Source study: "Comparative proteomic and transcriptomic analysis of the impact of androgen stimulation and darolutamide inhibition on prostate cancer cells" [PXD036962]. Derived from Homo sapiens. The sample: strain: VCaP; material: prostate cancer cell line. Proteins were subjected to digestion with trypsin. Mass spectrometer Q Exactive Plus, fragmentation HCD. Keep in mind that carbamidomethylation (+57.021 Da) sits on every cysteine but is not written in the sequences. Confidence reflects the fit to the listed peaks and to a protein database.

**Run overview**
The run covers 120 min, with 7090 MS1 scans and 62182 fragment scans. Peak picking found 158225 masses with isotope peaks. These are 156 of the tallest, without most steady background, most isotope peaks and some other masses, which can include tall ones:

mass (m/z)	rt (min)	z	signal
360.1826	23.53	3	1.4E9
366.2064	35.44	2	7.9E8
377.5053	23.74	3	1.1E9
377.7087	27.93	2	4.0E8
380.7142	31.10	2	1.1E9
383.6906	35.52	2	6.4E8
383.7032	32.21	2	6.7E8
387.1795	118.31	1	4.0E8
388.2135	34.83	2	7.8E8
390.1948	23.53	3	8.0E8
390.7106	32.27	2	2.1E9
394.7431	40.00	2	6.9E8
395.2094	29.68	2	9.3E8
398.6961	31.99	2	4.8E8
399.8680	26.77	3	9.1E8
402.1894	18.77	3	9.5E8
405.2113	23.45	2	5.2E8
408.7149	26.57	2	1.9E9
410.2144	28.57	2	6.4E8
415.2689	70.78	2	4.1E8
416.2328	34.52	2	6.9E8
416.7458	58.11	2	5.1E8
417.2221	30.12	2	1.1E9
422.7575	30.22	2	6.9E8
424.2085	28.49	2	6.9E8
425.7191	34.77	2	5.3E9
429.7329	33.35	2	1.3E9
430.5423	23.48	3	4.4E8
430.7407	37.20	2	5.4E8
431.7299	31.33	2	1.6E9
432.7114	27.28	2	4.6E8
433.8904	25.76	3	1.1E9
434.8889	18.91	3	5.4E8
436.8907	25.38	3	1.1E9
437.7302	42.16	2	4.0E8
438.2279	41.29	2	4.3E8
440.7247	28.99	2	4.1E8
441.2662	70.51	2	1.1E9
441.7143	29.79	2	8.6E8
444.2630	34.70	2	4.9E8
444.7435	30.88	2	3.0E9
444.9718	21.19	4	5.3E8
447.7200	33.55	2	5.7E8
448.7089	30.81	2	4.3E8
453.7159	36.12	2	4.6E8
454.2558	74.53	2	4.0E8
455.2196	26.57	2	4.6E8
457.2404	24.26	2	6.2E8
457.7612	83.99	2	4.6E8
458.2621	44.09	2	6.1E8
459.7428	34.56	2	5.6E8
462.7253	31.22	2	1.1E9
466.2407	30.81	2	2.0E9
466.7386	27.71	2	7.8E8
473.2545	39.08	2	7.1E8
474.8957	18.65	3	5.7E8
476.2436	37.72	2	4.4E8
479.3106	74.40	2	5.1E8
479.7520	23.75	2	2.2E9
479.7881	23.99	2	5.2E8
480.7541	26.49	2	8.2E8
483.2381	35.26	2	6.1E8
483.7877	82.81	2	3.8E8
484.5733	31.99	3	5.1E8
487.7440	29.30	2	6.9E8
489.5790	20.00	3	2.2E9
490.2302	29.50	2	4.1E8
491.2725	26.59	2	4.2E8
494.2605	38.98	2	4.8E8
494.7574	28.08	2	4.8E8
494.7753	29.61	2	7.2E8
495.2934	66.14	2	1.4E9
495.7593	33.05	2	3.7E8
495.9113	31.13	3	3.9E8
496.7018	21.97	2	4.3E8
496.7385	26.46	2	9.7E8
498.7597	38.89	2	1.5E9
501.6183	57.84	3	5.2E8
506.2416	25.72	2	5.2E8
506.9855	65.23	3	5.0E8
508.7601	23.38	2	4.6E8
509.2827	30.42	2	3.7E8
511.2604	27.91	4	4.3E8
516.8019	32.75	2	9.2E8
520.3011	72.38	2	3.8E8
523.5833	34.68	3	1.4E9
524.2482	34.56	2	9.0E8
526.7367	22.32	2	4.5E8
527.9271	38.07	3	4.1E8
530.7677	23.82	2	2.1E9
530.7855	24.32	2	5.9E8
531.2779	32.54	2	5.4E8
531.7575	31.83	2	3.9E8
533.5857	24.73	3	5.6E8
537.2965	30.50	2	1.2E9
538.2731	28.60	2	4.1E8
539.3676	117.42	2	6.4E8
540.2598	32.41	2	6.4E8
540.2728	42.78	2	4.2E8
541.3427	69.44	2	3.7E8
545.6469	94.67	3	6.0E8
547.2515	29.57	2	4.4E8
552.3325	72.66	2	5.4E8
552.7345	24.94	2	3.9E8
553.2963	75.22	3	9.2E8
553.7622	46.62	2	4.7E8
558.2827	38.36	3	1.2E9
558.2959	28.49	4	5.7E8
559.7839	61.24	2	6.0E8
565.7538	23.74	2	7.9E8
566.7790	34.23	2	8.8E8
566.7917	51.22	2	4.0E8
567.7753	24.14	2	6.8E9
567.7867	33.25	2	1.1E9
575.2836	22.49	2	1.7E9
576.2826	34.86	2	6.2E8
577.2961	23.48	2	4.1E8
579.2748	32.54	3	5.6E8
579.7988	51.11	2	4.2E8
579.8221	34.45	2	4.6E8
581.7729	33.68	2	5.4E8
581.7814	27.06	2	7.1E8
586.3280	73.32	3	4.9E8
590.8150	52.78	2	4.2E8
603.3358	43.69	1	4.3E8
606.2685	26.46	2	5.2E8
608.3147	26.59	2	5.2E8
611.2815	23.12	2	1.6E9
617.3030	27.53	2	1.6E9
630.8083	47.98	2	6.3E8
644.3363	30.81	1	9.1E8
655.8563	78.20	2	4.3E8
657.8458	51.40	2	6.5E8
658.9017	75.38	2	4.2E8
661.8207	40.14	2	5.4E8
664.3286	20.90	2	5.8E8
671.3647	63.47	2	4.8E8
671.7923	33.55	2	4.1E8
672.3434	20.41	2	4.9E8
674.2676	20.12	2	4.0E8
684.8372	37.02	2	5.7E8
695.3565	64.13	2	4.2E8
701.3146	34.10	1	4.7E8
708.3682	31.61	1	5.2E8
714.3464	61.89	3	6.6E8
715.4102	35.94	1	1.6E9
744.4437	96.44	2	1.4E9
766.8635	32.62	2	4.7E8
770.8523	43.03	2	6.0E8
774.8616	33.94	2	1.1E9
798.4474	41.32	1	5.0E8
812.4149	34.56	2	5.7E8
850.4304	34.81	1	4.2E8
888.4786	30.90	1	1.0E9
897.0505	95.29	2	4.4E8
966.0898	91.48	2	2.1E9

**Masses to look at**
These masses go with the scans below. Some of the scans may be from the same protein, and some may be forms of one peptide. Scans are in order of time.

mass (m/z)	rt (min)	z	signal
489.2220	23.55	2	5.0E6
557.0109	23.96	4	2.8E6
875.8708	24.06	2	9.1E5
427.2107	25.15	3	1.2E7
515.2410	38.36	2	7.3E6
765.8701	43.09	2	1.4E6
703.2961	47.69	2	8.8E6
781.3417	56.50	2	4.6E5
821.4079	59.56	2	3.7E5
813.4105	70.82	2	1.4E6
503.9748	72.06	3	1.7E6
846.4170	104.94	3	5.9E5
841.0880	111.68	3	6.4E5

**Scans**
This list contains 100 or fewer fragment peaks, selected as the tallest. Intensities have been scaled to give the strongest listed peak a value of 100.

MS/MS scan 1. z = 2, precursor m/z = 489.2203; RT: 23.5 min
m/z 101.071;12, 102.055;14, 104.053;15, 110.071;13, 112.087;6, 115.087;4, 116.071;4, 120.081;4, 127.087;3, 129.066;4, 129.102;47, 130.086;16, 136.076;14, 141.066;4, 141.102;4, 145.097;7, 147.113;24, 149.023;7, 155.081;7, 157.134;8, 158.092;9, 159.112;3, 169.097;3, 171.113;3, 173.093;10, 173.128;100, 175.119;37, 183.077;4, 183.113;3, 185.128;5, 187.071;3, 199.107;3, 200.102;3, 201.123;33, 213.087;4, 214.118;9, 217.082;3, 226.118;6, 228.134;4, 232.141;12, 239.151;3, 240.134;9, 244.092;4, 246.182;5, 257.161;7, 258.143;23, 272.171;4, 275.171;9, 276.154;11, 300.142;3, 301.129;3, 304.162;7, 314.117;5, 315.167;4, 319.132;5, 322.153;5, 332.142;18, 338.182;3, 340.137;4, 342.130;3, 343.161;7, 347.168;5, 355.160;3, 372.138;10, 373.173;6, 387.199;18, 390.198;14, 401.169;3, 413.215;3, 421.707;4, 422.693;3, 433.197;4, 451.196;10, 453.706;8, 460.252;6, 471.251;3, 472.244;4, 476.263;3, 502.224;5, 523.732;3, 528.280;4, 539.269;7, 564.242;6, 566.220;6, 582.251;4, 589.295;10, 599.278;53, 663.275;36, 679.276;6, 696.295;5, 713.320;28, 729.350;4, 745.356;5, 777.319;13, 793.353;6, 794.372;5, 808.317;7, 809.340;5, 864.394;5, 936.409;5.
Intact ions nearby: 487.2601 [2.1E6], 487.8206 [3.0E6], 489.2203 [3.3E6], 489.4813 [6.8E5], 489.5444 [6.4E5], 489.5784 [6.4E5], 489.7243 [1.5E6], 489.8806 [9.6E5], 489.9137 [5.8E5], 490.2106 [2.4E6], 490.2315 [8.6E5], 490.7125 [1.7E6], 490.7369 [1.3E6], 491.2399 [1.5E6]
Labelled peaks:
175.119 → y1+
322.153 → y2+
451.196 → y3+
566.220 → y4+
663.275 → y5+
332.142 → y5++
777.319 → y6+
201.123 → b2+
315.167 → b3+
158.092 → y1-NH3+
387.199 → y3-CH4SO+
502.224 → y4-CH4SO+
599.278 → y5-CH4SO+
300.142 → y5-CH4SO++
713.320 → y6-CH4SO+
183.113 → b2-H2O+
173.128 → a2+
342.130 → int PDE
102.055 → imm. E
104.053 → imm. M
112.087 → imm. R-NH3
Assignment: SLNPDEM(+15.99)R
Reliability: 99%
From: Importin subunit alpha-5 (KPNA1, P52294)

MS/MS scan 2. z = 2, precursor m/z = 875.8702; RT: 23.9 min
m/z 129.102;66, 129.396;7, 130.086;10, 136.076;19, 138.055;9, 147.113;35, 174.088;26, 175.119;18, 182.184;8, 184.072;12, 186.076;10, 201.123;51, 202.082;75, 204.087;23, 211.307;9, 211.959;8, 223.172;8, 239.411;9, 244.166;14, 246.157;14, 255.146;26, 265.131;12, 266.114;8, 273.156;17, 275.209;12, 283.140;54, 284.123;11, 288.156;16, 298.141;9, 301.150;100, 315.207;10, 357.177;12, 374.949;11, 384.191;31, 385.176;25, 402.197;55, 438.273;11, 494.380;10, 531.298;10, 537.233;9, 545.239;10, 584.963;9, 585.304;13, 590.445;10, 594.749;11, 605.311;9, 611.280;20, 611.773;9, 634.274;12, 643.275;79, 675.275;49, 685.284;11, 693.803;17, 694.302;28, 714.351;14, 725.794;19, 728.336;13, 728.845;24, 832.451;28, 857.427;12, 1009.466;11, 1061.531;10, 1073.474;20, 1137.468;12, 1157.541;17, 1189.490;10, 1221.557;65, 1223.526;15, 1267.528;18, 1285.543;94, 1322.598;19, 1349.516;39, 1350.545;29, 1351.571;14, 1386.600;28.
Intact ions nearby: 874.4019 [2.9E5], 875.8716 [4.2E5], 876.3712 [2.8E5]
Labelled peaks:
147.113 → y1+
275.209 → y2+
438.273 → y3+
585.304 → y4+
714.351 → y5+
1137.468 → y8+
1349.516 → y10+
675.275 → y10++
725.794 → y11++
202.082 → b2+
301.150 → b3+
402.197 → b4+
129.102 → y1-H2O+
130.086 → y1-NH3+
1285.543 → y10-CH4SO+
643.275 → y10-CH4SO++
1386.600 → y11-CH4SO+
693.803 → y11-CH4SO++
184.072 → b2-H2O+
283.140 → b3-H2O+
284.123 → b3-NH3+
384.191 → b4-H2O+
385.176 → b4-NH3+
174.088 → a2+
273.156 → a3+
288.156 → int SVT
136.076 → imm. Y
694.302 → y11-CH4SO++ isotope
Assignment: NSVTPDM(+31.99)MEEM(+15.99)YKK
Reliability: 50%
Alternatives: NSVTPDMM(+31.99)EEM(+15.99)YKK (35%)
From: Large ribosomal subunit protein uL18 (RPL5, P46777)

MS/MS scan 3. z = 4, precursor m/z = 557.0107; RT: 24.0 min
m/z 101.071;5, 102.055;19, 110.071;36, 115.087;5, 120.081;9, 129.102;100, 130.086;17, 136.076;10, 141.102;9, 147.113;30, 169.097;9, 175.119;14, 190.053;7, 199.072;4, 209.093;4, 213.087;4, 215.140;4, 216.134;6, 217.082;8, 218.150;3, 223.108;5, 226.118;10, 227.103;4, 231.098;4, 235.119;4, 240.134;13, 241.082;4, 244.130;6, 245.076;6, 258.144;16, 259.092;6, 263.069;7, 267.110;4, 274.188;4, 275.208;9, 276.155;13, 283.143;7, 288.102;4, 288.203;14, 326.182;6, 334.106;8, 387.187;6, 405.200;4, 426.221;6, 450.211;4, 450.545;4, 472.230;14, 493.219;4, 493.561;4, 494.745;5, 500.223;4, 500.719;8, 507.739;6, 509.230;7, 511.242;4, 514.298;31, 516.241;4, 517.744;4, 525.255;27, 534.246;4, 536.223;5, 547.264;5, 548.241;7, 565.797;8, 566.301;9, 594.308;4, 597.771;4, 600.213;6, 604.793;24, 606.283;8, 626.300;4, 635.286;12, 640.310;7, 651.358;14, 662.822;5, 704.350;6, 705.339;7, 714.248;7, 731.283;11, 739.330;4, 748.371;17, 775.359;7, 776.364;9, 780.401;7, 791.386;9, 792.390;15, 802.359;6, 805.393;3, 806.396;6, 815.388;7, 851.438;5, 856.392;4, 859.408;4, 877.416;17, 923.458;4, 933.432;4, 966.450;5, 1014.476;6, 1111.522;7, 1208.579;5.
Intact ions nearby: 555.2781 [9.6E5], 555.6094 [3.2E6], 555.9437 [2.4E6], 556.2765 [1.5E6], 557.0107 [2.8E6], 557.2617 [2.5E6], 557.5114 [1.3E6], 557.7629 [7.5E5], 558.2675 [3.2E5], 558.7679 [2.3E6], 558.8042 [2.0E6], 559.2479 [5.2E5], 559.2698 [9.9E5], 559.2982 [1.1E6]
Labelled peaks:
147.113 → y1+
276.155 → y2+
405.200 → y3+
534.246 → y4+
635.286 → y5+
748.371 → y6+
877.416 → y7+
1014.476 → y8+
507.739 → y8++
1111.522 → y9+
1208.579 → y10+
604.793 → y10++
640.310 → y11++
704.350 → y12++
805.393 → y14++
244.130 → b2+
731.283 → b6+
509.230 → b9++
606.283 → b11++
450.211 → b12+++
739.330 → b13++
493.219 → b13+++
129.102 → y1-H2O+
130.086 → y1-NH3+
258.144 → y2-H2O+
387.187 → y3-H2O+
859.408 → y7-H2O+
547.264 → y9-H2O++
226.118 → b2-H2O+
227.103 → b2-NH3+
714.248 → b6-NH3+
500.223 → b9-H2O++
500.719 → b9-NH3++
597.771 → b11-NH3++
966.450 → b17-H2O++
216.134 → a2+
102.055 → imm. E
110.071 → imm. H
450.545 → b12+++ isotope
Assignment: KDEENDSKAPPHELTEEEK
Reliability: 99%
From: Cytoplasmic dynein 1 intermediate chain 2 (DYNC1I2, Q13409)

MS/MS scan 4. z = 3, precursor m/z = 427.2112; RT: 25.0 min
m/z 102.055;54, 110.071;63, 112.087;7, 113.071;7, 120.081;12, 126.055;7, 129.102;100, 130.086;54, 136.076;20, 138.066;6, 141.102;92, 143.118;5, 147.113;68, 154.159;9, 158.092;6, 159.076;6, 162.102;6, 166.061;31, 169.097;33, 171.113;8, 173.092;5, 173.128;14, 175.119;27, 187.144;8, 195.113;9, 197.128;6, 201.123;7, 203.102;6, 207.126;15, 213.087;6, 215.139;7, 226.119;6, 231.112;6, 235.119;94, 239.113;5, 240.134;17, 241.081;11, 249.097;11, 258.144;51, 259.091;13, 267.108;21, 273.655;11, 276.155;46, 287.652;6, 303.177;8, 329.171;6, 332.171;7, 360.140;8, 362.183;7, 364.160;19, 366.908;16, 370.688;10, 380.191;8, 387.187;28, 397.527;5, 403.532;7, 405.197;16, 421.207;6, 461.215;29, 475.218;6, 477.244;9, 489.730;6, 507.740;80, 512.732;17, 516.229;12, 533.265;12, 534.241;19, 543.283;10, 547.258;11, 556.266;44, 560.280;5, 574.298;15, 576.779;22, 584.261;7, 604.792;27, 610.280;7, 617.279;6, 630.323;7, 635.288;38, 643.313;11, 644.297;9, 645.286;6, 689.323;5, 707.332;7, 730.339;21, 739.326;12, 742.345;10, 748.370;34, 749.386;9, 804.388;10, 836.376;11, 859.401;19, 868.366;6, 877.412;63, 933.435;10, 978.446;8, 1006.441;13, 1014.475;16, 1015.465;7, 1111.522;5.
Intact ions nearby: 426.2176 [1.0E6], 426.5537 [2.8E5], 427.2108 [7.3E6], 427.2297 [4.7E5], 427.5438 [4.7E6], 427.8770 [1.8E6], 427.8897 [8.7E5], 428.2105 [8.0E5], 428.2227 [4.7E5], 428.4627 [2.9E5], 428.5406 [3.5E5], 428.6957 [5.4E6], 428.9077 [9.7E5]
Relative to scan 3, this peptide measures about 945.40 Da lighter. Shared peaks include that scan's y4+, y5+, y6+, y7+, y8+, y8++, y9+ and y10++.
Labelled peaks:
147.113 → y1+
276.155 → y2+
405.197 → y3+
203.102 → y3++
534.241 → y4+
635.288 → y5+
748.370 → y6+
877.412 → y7+
1014.475 → y8+
507.740 → y8++
1111.522 → y9+
556.266 → y9++
604.792 → y10++
403.532 → y10+++
169.097 → b2+
129.102 → y1-H2O+
130.086 → y1-NH3+
258.144 → y2-H2O+
387.187 → y3-H2O+
516.229 → y4-H2O+
617.279 → y5-H2O+
859.401 → y7-H2O+
547.258 → y9-H2O++
141.102 → a2+
421.207 → p-H2O+++
187.144 → int LT-CO
195.113 → int PP
197.128 → int LT-H2O
215.139 → int LT
235.119 → int PH
239.113 → int HE-CO
241.081 → int EE-H2O
249.097 → int HE-H2O
259.091 → int EE
267.108 → int HE
332.171 → int PPH
360.140 → int TEE
362.183 → int HEL-H2O
364.160 → int PHE
380.191 → int HEL
461.215 → int PPHE
477.244 → int PHEL
574.298 → int PPHEL
707.332 → int PHELTE
102.055 → imm. E
110.071 → imm. H
Assignment: APPHELTEEEK
Reliability: 99%
From: Cytoplasmic dynein 1 intermediate chain 2 (DYNC1I2, Q13409)

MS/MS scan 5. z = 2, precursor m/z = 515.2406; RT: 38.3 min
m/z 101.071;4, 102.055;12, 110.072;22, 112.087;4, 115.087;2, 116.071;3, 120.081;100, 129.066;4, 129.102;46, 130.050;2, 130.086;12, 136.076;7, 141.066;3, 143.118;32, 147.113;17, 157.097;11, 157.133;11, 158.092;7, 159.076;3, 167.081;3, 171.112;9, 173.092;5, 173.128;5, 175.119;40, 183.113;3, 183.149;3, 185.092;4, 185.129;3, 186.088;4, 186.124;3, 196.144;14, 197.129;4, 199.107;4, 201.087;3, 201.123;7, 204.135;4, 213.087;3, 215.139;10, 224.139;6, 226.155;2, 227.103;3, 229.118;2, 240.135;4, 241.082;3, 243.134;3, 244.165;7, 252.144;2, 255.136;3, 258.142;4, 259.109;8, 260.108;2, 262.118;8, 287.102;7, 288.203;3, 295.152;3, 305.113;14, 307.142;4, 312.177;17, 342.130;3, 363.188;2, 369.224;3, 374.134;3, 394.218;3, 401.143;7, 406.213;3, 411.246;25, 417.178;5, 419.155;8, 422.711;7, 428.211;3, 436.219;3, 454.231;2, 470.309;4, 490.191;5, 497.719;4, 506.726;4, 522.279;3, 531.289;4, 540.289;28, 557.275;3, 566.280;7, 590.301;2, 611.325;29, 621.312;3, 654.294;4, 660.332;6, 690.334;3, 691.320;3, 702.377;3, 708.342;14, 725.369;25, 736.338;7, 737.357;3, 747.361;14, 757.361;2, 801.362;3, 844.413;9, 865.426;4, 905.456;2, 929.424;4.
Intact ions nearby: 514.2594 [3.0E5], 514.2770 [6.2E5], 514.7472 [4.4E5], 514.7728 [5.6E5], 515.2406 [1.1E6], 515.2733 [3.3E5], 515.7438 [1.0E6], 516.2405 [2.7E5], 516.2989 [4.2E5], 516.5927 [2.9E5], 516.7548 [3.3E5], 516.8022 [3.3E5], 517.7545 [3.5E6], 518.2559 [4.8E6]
Labelled peaks:
175.119 → y1+
312.177 → y2+
411.246 → y3+
540.289 → y4+
611.325 → y5+
725.369 → y6+
363.188 → y6++
305.113 → b2+
419.155 → b3+
490.191 → b4+
158.092 → y1-NH3+
295.152 → y2-NH3+
394.218 → y3-NH3+
522.279 → y4-H2O+
708.342 → y6-NH3+
428.211 → y7-NH3++
287.102 → b2-H2O+
401.143 → b3-H2O+
130.050 → a1+
506.726 → p-NH3++
173.092 → int AE-CO
186.088 → int NA
201.087 → int AE
201.123 → int EV-CO
229.118 → int EV
262.118 → int FN
102.055 → imm. E
110.072 → imm. H
112.087 → imm. R-NH3
120.081 → imm. F
Assignment: (+27.99)-EFNAEVHR
Reliability: 85%
From: Large ribosomal subunit protein uL18 (RPL5, P46777)

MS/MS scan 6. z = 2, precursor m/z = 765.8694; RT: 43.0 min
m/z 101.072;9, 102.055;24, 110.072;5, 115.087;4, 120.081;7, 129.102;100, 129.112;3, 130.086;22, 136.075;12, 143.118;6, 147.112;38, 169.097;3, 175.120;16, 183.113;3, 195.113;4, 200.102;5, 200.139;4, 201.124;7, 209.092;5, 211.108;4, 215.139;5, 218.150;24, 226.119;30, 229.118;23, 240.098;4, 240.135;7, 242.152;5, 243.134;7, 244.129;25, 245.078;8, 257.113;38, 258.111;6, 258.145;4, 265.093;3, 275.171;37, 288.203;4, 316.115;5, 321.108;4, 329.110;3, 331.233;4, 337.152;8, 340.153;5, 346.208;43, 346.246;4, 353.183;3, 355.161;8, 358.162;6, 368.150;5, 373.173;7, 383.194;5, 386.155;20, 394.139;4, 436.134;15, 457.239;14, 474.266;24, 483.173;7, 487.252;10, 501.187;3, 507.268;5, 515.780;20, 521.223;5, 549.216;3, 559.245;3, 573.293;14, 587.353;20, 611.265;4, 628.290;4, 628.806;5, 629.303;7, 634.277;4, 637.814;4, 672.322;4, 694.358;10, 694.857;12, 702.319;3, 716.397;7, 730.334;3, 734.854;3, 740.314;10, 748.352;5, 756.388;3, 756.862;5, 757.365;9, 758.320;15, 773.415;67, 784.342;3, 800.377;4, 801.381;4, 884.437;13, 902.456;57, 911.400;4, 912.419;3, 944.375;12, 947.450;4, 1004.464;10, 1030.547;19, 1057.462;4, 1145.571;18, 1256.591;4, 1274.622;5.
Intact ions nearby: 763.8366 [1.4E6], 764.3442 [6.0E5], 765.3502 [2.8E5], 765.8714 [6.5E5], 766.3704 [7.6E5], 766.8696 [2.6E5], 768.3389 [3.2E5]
Labelled peaks:
147.112 → y1+
218.150 → y2+
275.171 → y3+
346.208 → y4+
474.266 → y5+
587.353 → y6+
716.397 → y7+
773.415 → y8+
902.456 → y9+
1030.547 → y10+
515.780 → y10++
1145.571 → y11+
573.293 → y11++
1274.622 → y12+
637.814 → y12++
694.358 → y13++
257.113 → b2+
386.155 → b3+
501.187 → b4+
758.320 → b6+
944.375 → b8+
1057.462 → b9+
129.102 → y1-H2O+
130.086 → y1-NH3+
200.139 → y2-H2O+
201.124 → y2-NH3+
258.145 → y3-NH3+
457.239 → y5-NH3+
756.388 → y8-NH3+
507.268 → y10-NH3++
628.806 → y12-H2O++
629.303 → y12-NH3++
483.173 → b4-H2O+
611.265 → b5-H2O+
740.314 → b6-H2O+
229.118 → a2+
358.162 → a3+
756.862 → p-H2O++
200.102 → int QA
215.139 → int LE-CO
242.152 → int IQ
243.134 → int LE
244.129 → int DK
245.078 → int ED
316.115 → int EGE
355.161 → int EDK-H2O
373.173 → int EDK
101.072 → imm. Q
102.055 → imm. E
694.857 → y13++ isotope
757.365 → p-H2O++ isotope
Assignment: (+27.99)-DLEDKEGEIQAGAK
Reliability: 90%
From: Cytoplasmic dynein 1 intermediate chain 2 (DYNC1I2, Q13409)

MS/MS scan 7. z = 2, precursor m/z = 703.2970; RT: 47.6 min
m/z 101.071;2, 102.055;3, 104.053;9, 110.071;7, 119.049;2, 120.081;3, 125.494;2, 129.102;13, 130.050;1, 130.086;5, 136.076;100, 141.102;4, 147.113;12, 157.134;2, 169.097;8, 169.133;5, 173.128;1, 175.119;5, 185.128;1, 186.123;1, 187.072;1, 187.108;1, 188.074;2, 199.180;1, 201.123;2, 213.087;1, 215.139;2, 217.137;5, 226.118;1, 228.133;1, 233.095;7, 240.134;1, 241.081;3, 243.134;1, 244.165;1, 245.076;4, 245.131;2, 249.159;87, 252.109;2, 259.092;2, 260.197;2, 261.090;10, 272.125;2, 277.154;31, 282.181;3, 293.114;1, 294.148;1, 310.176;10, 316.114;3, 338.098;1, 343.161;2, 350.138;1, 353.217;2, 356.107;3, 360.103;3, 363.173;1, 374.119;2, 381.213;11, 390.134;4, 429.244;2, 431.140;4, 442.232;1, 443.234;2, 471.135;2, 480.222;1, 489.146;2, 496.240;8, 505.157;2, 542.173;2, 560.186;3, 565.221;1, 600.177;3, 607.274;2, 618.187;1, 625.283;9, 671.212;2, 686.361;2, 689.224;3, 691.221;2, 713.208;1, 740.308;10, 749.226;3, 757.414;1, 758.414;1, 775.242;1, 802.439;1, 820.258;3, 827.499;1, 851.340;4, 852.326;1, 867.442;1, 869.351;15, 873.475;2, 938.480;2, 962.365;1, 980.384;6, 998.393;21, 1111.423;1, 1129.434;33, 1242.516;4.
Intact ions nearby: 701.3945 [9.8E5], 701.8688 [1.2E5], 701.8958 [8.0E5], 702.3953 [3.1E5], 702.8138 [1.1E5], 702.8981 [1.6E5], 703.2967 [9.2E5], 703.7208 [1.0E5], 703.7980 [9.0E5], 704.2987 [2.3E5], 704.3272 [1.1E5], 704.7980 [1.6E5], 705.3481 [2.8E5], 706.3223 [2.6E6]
Labelled peaks:
147.113 → y1+
310.176 → y2+
381.213 → y3+
496.240 → y4+
625.283 → y5+
740.308 → y6+
869.351 → y7+
998.393 → y8+
1129.434 → y9+
565.221 → y9++
1242.516 → y10+
277.154 → b2+
129.102 → y1-H2O+
130.086 → y1-NH3+
607.274 → y5-H2O+
851.340 → y7-H2O+
852.326 → y7-NH3+
980.384 → y8-H2O+
1111.423 → y9-H2O+
249.159 → a2+
187.072 → int DA
217.137 → int LM-CO
233.095 → int ME-CO
241.081 → int EE-H2O
245.076 → int ED
245.131 → int LM
259.092 → int EE
261.090 → int ME
316.114 → int EDA
356.107 → int EED-H2O
360.103 → int DED
374.119 → int EED
390.134 → int MEE
431.140 → int DEDA
489.146 → int EDED
505.157 → int MEED
102.055 → imm. E
104.053 → imm. M
136.076 → imm. Y
Assignment: YLMEEDEDAYK
Reliability: 99%
From: Large ribosomal subunit protein uL18 (RPL5, P46777)

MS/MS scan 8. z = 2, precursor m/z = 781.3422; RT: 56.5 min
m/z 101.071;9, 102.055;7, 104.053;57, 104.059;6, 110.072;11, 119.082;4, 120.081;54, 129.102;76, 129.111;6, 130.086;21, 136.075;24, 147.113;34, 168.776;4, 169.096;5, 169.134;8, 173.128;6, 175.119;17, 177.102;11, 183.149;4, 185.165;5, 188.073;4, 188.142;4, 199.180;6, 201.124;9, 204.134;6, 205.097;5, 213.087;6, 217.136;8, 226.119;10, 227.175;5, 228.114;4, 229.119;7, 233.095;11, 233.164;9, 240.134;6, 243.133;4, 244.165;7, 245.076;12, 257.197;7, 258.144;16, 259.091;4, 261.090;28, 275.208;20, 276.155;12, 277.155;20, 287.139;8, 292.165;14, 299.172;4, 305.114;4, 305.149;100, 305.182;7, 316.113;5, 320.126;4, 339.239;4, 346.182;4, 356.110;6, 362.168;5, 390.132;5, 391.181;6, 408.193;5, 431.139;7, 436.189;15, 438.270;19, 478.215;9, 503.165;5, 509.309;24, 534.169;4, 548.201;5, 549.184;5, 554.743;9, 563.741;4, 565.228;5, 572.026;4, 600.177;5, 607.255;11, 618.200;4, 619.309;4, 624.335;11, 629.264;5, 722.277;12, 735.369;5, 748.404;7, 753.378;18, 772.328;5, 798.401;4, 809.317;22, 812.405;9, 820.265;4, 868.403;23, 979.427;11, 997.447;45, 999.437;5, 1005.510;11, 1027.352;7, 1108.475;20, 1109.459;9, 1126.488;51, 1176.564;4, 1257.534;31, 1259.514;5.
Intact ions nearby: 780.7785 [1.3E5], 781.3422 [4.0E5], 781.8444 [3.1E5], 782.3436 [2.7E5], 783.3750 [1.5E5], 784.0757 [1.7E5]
Labelled peaks:
147.113 → y1+
275.208 → y2+
438.270 → y3+
509.309 → y4+
624.335 → y5+
753.378 → y6+
868.403 → y7+
997.447 → y8+
1126.488 → y9+
563.741 → y9++
1257.534 → y10+
629.264 → y10++
305.149 → b2+
436.189 → b3+
565.228 → b4+
129.102 → y1-H2O+
130.086 → y1-NH3+
257.197 → y2-H2O+
735.369 → y6-H2O+
979.427 → y8-H2O+
1108.475 → y9-H2O+
1109.459 → y9-NH3+
554.743 → y9-H2O++
287.139 → b2-H2O+
277.155 → a2+
408.193 → a3+
772.328 → p-H2O++
233.095 → int ME-CO
245.076 → int ED
259.091 → int EE
261.090 → int ME
292.165 → int YK
316.113 → int EDA
390.132 → int MEE
431.139 → int DEDA
503.165 → int EEDE
102.055 → imm. E
104.053 → imm. M
136.075 → imm. Y
Assignment: (+27.99)-YLMEEDEDAYKK
Reliability: 85%
From: Large ribosomal subunit protein uL18 (RPL5, P46777)

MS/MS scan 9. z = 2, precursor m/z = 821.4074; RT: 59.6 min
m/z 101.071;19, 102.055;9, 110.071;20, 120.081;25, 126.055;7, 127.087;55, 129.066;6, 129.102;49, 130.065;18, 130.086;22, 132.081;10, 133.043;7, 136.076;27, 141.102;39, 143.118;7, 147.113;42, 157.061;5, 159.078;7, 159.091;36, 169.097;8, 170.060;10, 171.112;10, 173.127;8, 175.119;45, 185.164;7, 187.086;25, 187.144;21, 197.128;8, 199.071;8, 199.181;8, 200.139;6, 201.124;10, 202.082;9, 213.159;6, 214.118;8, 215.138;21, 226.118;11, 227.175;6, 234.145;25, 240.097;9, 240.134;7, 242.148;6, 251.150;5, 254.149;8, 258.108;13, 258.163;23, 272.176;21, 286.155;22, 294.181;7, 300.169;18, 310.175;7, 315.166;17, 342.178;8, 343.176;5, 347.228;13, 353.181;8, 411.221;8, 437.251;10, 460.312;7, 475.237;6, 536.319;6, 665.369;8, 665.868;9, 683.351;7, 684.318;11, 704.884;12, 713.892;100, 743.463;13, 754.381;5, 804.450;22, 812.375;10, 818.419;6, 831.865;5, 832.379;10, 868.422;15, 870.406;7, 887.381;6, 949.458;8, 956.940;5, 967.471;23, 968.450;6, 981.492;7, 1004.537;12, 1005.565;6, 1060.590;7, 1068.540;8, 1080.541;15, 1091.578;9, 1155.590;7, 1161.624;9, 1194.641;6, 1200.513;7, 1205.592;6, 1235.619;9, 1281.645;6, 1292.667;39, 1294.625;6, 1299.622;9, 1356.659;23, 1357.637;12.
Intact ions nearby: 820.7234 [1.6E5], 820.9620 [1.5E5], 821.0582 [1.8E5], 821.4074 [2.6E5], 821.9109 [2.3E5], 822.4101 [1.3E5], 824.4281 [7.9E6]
Labelled peaks:
175.119 → y1+
437.251 → y3+
536.319 → y4+
683.351 → y5+
754.381 → y6+
868.422 → y7+
1068.540 → y9+
1155.590 → y10+
1299.622 → y12+
1356.659 → y13+
286.155 → b2+
343.176 → b3+
1091.578 → y10-CH4SO+
1281.645 → y12-H2O+
1292.667 → y13-CH4SO+
870.406 → b9-H2O+
258.163 → a2+
136.076 → imm. Y
159.091 → imm. W
Assignment: VWGGSSSLNAM(+15.99)VYVR
Reliability: 99%
From: Choline dehydrogenase, mitochondrial (CHDH, Q8NE62)
Further peaks fit a co-eluting peptide: TLPPATSTEPSVILSK (2+), giving y1+ 147.113, b2+ 215.138, y2+ 234.145, y3+ 347.228, y4+ 460.312, y7+ 743.463, y10+ 1060.590

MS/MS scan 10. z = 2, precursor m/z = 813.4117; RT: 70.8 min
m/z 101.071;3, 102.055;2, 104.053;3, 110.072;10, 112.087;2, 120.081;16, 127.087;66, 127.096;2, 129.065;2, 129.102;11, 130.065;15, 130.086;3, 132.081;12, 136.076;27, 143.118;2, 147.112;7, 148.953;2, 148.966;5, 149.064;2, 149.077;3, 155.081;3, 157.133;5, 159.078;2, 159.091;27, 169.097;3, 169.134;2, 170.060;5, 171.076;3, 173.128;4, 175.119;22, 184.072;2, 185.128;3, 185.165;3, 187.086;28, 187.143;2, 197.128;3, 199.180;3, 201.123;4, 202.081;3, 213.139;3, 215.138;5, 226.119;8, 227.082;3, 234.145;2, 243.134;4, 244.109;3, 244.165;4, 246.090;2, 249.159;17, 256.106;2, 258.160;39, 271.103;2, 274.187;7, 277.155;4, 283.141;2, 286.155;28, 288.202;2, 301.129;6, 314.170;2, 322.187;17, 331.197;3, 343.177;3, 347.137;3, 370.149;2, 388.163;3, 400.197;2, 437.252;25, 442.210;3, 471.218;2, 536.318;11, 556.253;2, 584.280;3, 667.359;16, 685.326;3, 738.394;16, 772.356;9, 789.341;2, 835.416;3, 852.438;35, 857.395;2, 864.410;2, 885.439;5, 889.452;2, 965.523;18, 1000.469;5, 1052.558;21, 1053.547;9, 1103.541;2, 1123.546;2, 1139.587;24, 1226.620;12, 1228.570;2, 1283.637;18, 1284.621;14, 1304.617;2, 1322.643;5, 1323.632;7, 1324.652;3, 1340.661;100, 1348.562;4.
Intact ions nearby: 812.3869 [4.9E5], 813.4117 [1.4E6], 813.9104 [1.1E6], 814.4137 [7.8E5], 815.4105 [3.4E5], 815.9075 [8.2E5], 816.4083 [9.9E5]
Against scan 9, this peptide measures about 15.99 Da lighter. Shared peaks include scan 9's b2+, b3+, y1+, y3+ and y4+. Shifted by that mass: scan 9's y5+ to 667.359, y6+ to 738.394, y7+ to 852.438, y9+ to 1052.558, y10+ to 1139.587.
Labelled peaks:
175.119 → y1+
274.187 → y2+
437.252 → y3+
536.318 → y4+
667.359 → y5+
738.394 → y6+
852.438 → y7+
965.523 → y8+
1052.558 → y9+
1139.587 → y10+
1226.620 → y11+
1283.637 → y12+
1340.661 → y13+
286.155 → b2+
343.177 → b3+
400.197 → b4+
835.416 → y7-NH3+
1322.643 → y13-H2O+
1323.632 → y13-NH3+
556.253 → b6-H2O+
258.160 → a2+
173.128 → int SL-CO
184.072 → int GGS-H2O
201.123 → int SL
202.081 → int GGS
244.109 → int WG
301.129 → int WGG
388.163 → int WGGS
104.053 → imm. M
112.087 → imm. R-NH3
136.076 → imm. Y
159.091 → imm. W
Assignment: VWGGSSSLNAMVYVR
Reliability: 99%
From: Choline dehydrogenase, mitochondrial (CHDH, Q8NE62)

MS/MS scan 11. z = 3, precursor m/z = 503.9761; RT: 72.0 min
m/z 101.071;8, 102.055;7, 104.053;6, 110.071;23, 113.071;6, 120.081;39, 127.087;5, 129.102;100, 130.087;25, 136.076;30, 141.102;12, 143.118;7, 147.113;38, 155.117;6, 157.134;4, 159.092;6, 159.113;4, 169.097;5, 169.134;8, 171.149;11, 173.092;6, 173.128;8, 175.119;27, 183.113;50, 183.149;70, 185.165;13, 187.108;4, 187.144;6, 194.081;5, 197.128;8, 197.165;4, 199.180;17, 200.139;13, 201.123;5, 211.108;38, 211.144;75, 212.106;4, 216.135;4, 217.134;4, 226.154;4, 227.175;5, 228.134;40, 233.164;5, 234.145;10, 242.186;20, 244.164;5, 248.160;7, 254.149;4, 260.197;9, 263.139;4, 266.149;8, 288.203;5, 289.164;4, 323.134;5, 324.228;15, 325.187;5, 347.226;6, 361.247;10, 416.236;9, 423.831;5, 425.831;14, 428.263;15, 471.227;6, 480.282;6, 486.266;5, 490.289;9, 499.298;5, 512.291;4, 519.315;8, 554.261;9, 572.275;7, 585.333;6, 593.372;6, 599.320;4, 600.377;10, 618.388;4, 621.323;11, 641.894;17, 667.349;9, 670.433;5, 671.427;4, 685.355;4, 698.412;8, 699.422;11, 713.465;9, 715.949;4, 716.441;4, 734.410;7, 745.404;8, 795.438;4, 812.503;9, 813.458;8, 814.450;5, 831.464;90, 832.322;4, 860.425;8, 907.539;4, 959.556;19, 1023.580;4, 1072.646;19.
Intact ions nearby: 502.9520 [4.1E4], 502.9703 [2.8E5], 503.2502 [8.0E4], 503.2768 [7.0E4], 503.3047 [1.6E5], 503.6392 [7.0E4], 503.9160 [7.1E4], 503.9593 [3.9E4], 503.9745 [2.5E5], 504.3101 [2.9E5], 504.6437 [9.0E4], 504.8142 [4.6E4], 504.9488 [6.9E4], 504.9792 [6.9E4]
Labelled peaks:
147.113 → y1+
260.197 → y2+
361.247 → y3+
490.289 → y4+
621.323 → y5+
734.410 → y6+
831.464 → y7+
416.236 → y7++
959.556 → y8+
480.282 → y8++
1072.646 → y9+
593.372 → y10++
641.894 → y11++
428.263 → y11+++
228.134 → b2+
325.187 → b3+
129.102 → y1-H2O+
130.087 → y1-NH3+
242.186 → y2-H2O+
813.458 → y7-H2O+
211.108 → b2-NH3+
200.139 → a2+
324.228 → int PII
471.227 → int PLME
572.275 → int PLMET
685.355 → int PLMETI
102.055 → imm. E
104.053 → imm. M
Assignment: LNPIIKPLMETIK
Reliability: 99%
From: TATA-binding protein-associated factor 172 (BTAF1, O14981)

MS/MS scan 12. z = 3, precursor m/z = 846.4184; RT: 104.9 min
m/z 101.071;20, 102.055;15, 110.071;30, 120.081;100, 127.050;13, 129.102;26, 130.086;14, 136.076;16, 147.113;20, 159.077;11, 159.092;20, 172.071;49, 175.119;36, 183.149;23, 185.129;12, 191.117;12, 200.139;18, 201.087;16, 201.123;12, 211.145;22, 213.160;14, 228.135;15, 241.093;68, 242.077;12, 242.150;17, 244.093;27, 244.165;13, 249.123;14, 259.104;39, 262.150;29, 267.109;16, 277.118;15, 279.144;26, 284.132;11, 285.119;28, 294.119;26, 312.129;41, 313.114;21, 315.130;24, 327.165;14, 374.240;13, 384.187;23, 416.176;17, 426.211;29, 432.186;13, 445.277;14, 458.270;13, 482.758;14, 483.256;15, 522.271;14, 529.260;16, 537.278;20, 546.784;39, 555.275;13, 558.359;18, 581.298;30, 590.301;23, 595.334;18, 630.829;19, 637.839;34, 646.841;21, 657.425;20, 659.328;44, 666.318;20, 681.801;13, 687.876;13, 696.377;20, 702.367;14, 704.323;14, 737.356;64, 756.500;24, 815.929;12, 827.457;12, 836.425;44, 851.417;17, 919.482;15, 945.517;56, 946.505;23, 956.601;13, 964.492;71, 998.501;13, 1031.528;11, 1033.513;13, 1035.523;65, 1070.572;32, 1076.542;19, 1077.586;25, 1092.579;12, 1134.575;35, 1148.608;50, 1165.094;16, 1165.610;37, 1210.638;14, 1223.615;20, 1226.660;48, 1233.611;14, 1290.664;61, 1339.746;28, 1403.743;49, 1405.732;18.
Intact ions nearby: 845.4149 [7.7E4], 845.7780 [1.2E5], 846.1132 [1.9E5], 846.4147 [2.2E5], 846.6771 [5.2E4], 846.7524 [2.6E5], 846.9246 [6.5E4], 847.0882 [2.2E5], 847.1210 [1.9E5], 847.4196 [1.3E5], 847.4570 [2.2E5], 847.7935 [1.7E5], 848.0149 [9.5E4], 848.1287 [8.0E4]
Labelled peaks:
175.119 → y1+
262.150 → y2+
522.271 → y4+
659.328 → y5+
919.482 → y7+
1033.513 → y8+
1134.575 → y9+
1290.664 → y11+
1403.743 → y12+
702.367 → y12++
815.929 → y14++
172.071 → b2+
259.104 → b3+
458.270 → y4-CH4SO+
595.334 → y5-CH4SO+
1070.572 → y9-CH4SO+
1226.660 → y11-CH4SO+
1339.746 → y12-CH4SO+
241.093 → b3-H2O+
242.077 → b3-NH3+
312.129 → b4-H2O+
313.114 → b4-NH3+
315.130 → int AEN
416.176 → int TAEN
102.055 → imm. E
110.071 → imm. H
120.081 → imm. F
Assignment: GNSAFETAENILGVTNFIHM(+15.99)LSR
Reliability: 99%
From: FAD-dependent oxidoreductase domain-containing protein 2 (FOXRED2, Q8IWF2)

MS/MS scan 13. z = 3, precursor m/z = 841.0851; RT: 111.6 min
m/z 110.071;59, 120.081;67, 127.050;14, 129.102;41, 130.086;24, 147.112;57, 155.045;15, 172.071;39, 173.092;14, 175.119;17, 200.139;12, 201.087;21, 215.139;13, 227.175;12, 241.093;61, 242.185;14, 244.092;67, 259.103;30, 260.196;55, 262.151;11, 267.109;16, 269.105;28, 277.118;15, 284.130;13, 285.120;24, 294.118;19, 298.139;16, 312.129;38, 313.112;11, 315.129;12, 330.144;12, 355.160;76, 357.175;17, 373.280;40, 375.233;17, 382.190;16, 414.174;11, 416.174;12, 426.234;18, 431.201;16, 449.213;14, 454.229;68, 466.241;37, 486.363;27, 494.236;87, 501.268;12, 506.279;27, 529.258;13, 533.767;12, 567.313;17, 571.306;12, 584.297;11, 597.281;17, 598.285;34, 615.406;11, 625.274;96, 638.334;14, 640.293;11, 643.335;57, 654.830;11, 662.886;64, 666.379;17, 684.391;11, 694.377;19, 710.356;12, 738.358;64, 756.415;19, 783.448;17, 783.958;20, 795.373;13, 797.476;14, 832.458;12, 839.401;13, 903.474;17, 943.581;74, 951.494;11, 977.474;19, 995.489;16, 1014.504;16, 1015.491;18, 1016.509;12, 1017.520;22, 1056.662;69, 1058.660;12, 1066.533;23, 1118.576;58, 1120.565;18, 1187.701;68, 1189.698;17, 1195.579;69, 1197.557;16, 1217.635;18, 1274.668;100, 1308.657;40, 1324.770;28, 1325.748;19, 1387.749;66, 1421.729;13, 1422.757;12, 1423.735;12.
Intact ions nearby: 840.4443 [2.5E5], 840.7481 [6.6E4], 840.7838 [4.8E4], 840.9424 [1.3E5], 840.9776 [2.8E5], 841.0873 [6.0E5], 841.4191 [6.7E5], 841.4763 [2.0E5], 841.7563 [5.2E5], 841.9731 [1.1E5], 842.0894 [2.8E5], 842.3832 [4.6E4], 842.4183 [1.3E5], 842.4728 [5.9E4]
Relative to scan 12, the neutral mass is about 16.00 Da lighter. The peaks in common include scan 12's b2+, b3+, y1+ and y2+. Shifted by that mass: scan 12's y4+ to 506.279, y5+ to 643.335, y7+ to 903.474, y8+ to 1017.520, y9+ to 1118.576.
Labelled peaks:
175.119 → y1+
262.151 → y2+
375.233 → y3+
506.279 → y4+
643.335 → y5+
756.415 → y6+
903.474 → y7+
1017.520 → y8+
1118.576 → y9+
1217.635 → y10+
1274.668 → y11+
1387.749 → y12+
694.377 → y12++
172.071 → b2+
259.103 → b3+
330.144 → b4+
1014.504 → y18-NH3++
155.045 → b2-NH3+
241.093 → b3-H2O+
312.129 → b4-H2O+
313.112 → b4-NH3+
315.129 → int AEN
357.175 → int ENI
382.190 → int IHM
416.174 → int TAEN
529.258 → int FIHM
110.071 → imm. H
120.081 → imm. F
Assignment: GNSAFETAENILGVTNFIHMLSR
Reliability: 99%
From: FAD-dependent oxidoreductase domain-containing protein 2 (FOXRED2, Q8IWF2)

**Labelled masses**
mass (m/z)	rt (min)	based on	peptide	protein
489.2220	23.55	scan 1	SLNPDEM(+15.99)R	KPNA1
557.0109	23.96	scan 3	KDEENDSKAPPHELTEEEK	DYNC1I2
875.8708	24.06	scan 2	NSVTPDM(+31.99)MEEM(+15.99)YKK (site uncertain)	RPL5
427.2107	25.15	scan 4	APPHELTEEEK	DYNC1I2
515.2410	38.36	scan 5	(+27.99)-EFNAEVHR	RPL5
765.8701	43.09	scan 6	(+27.99)-DLEDKEGEIQAGAK	DYNC1I2
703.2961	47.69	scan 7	YLMEEDEDAYK	RPL5
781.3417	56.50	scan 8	(+27.99)-YLMEEDEDAYKK	RPL5
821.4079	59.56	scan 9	VWGGSSSLNAM(+15.99)VYVR	CHDH
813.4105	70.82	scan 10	VWGGSSSLNAMVYVR	CHDH
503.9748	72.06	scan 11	LNPIIKPLMETIK	BTAF1
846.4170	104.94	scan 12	GNSAFETAENILGVTNFIHM(+15.99)LSR	FOXRED2
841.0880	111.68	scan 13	GNSAFETAENILGVTNFIHMLSR	FOXRED2

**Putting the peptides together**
- Scans 2, 5, 7 and 8: 4 peptides of Large ribosomal subunit protein uL18 (RPL5, P46777). These scans cover residues 189-196, 210-221 and 229-242 of its 297 residues.
- Scans 3, 4 and 6: 3 peptides of Cytoplasmic dynein 1 intermediate chain 2 (DYNC1I2, Q13409). These scans cover residues 195-213 and 251-264 of its 638 residues.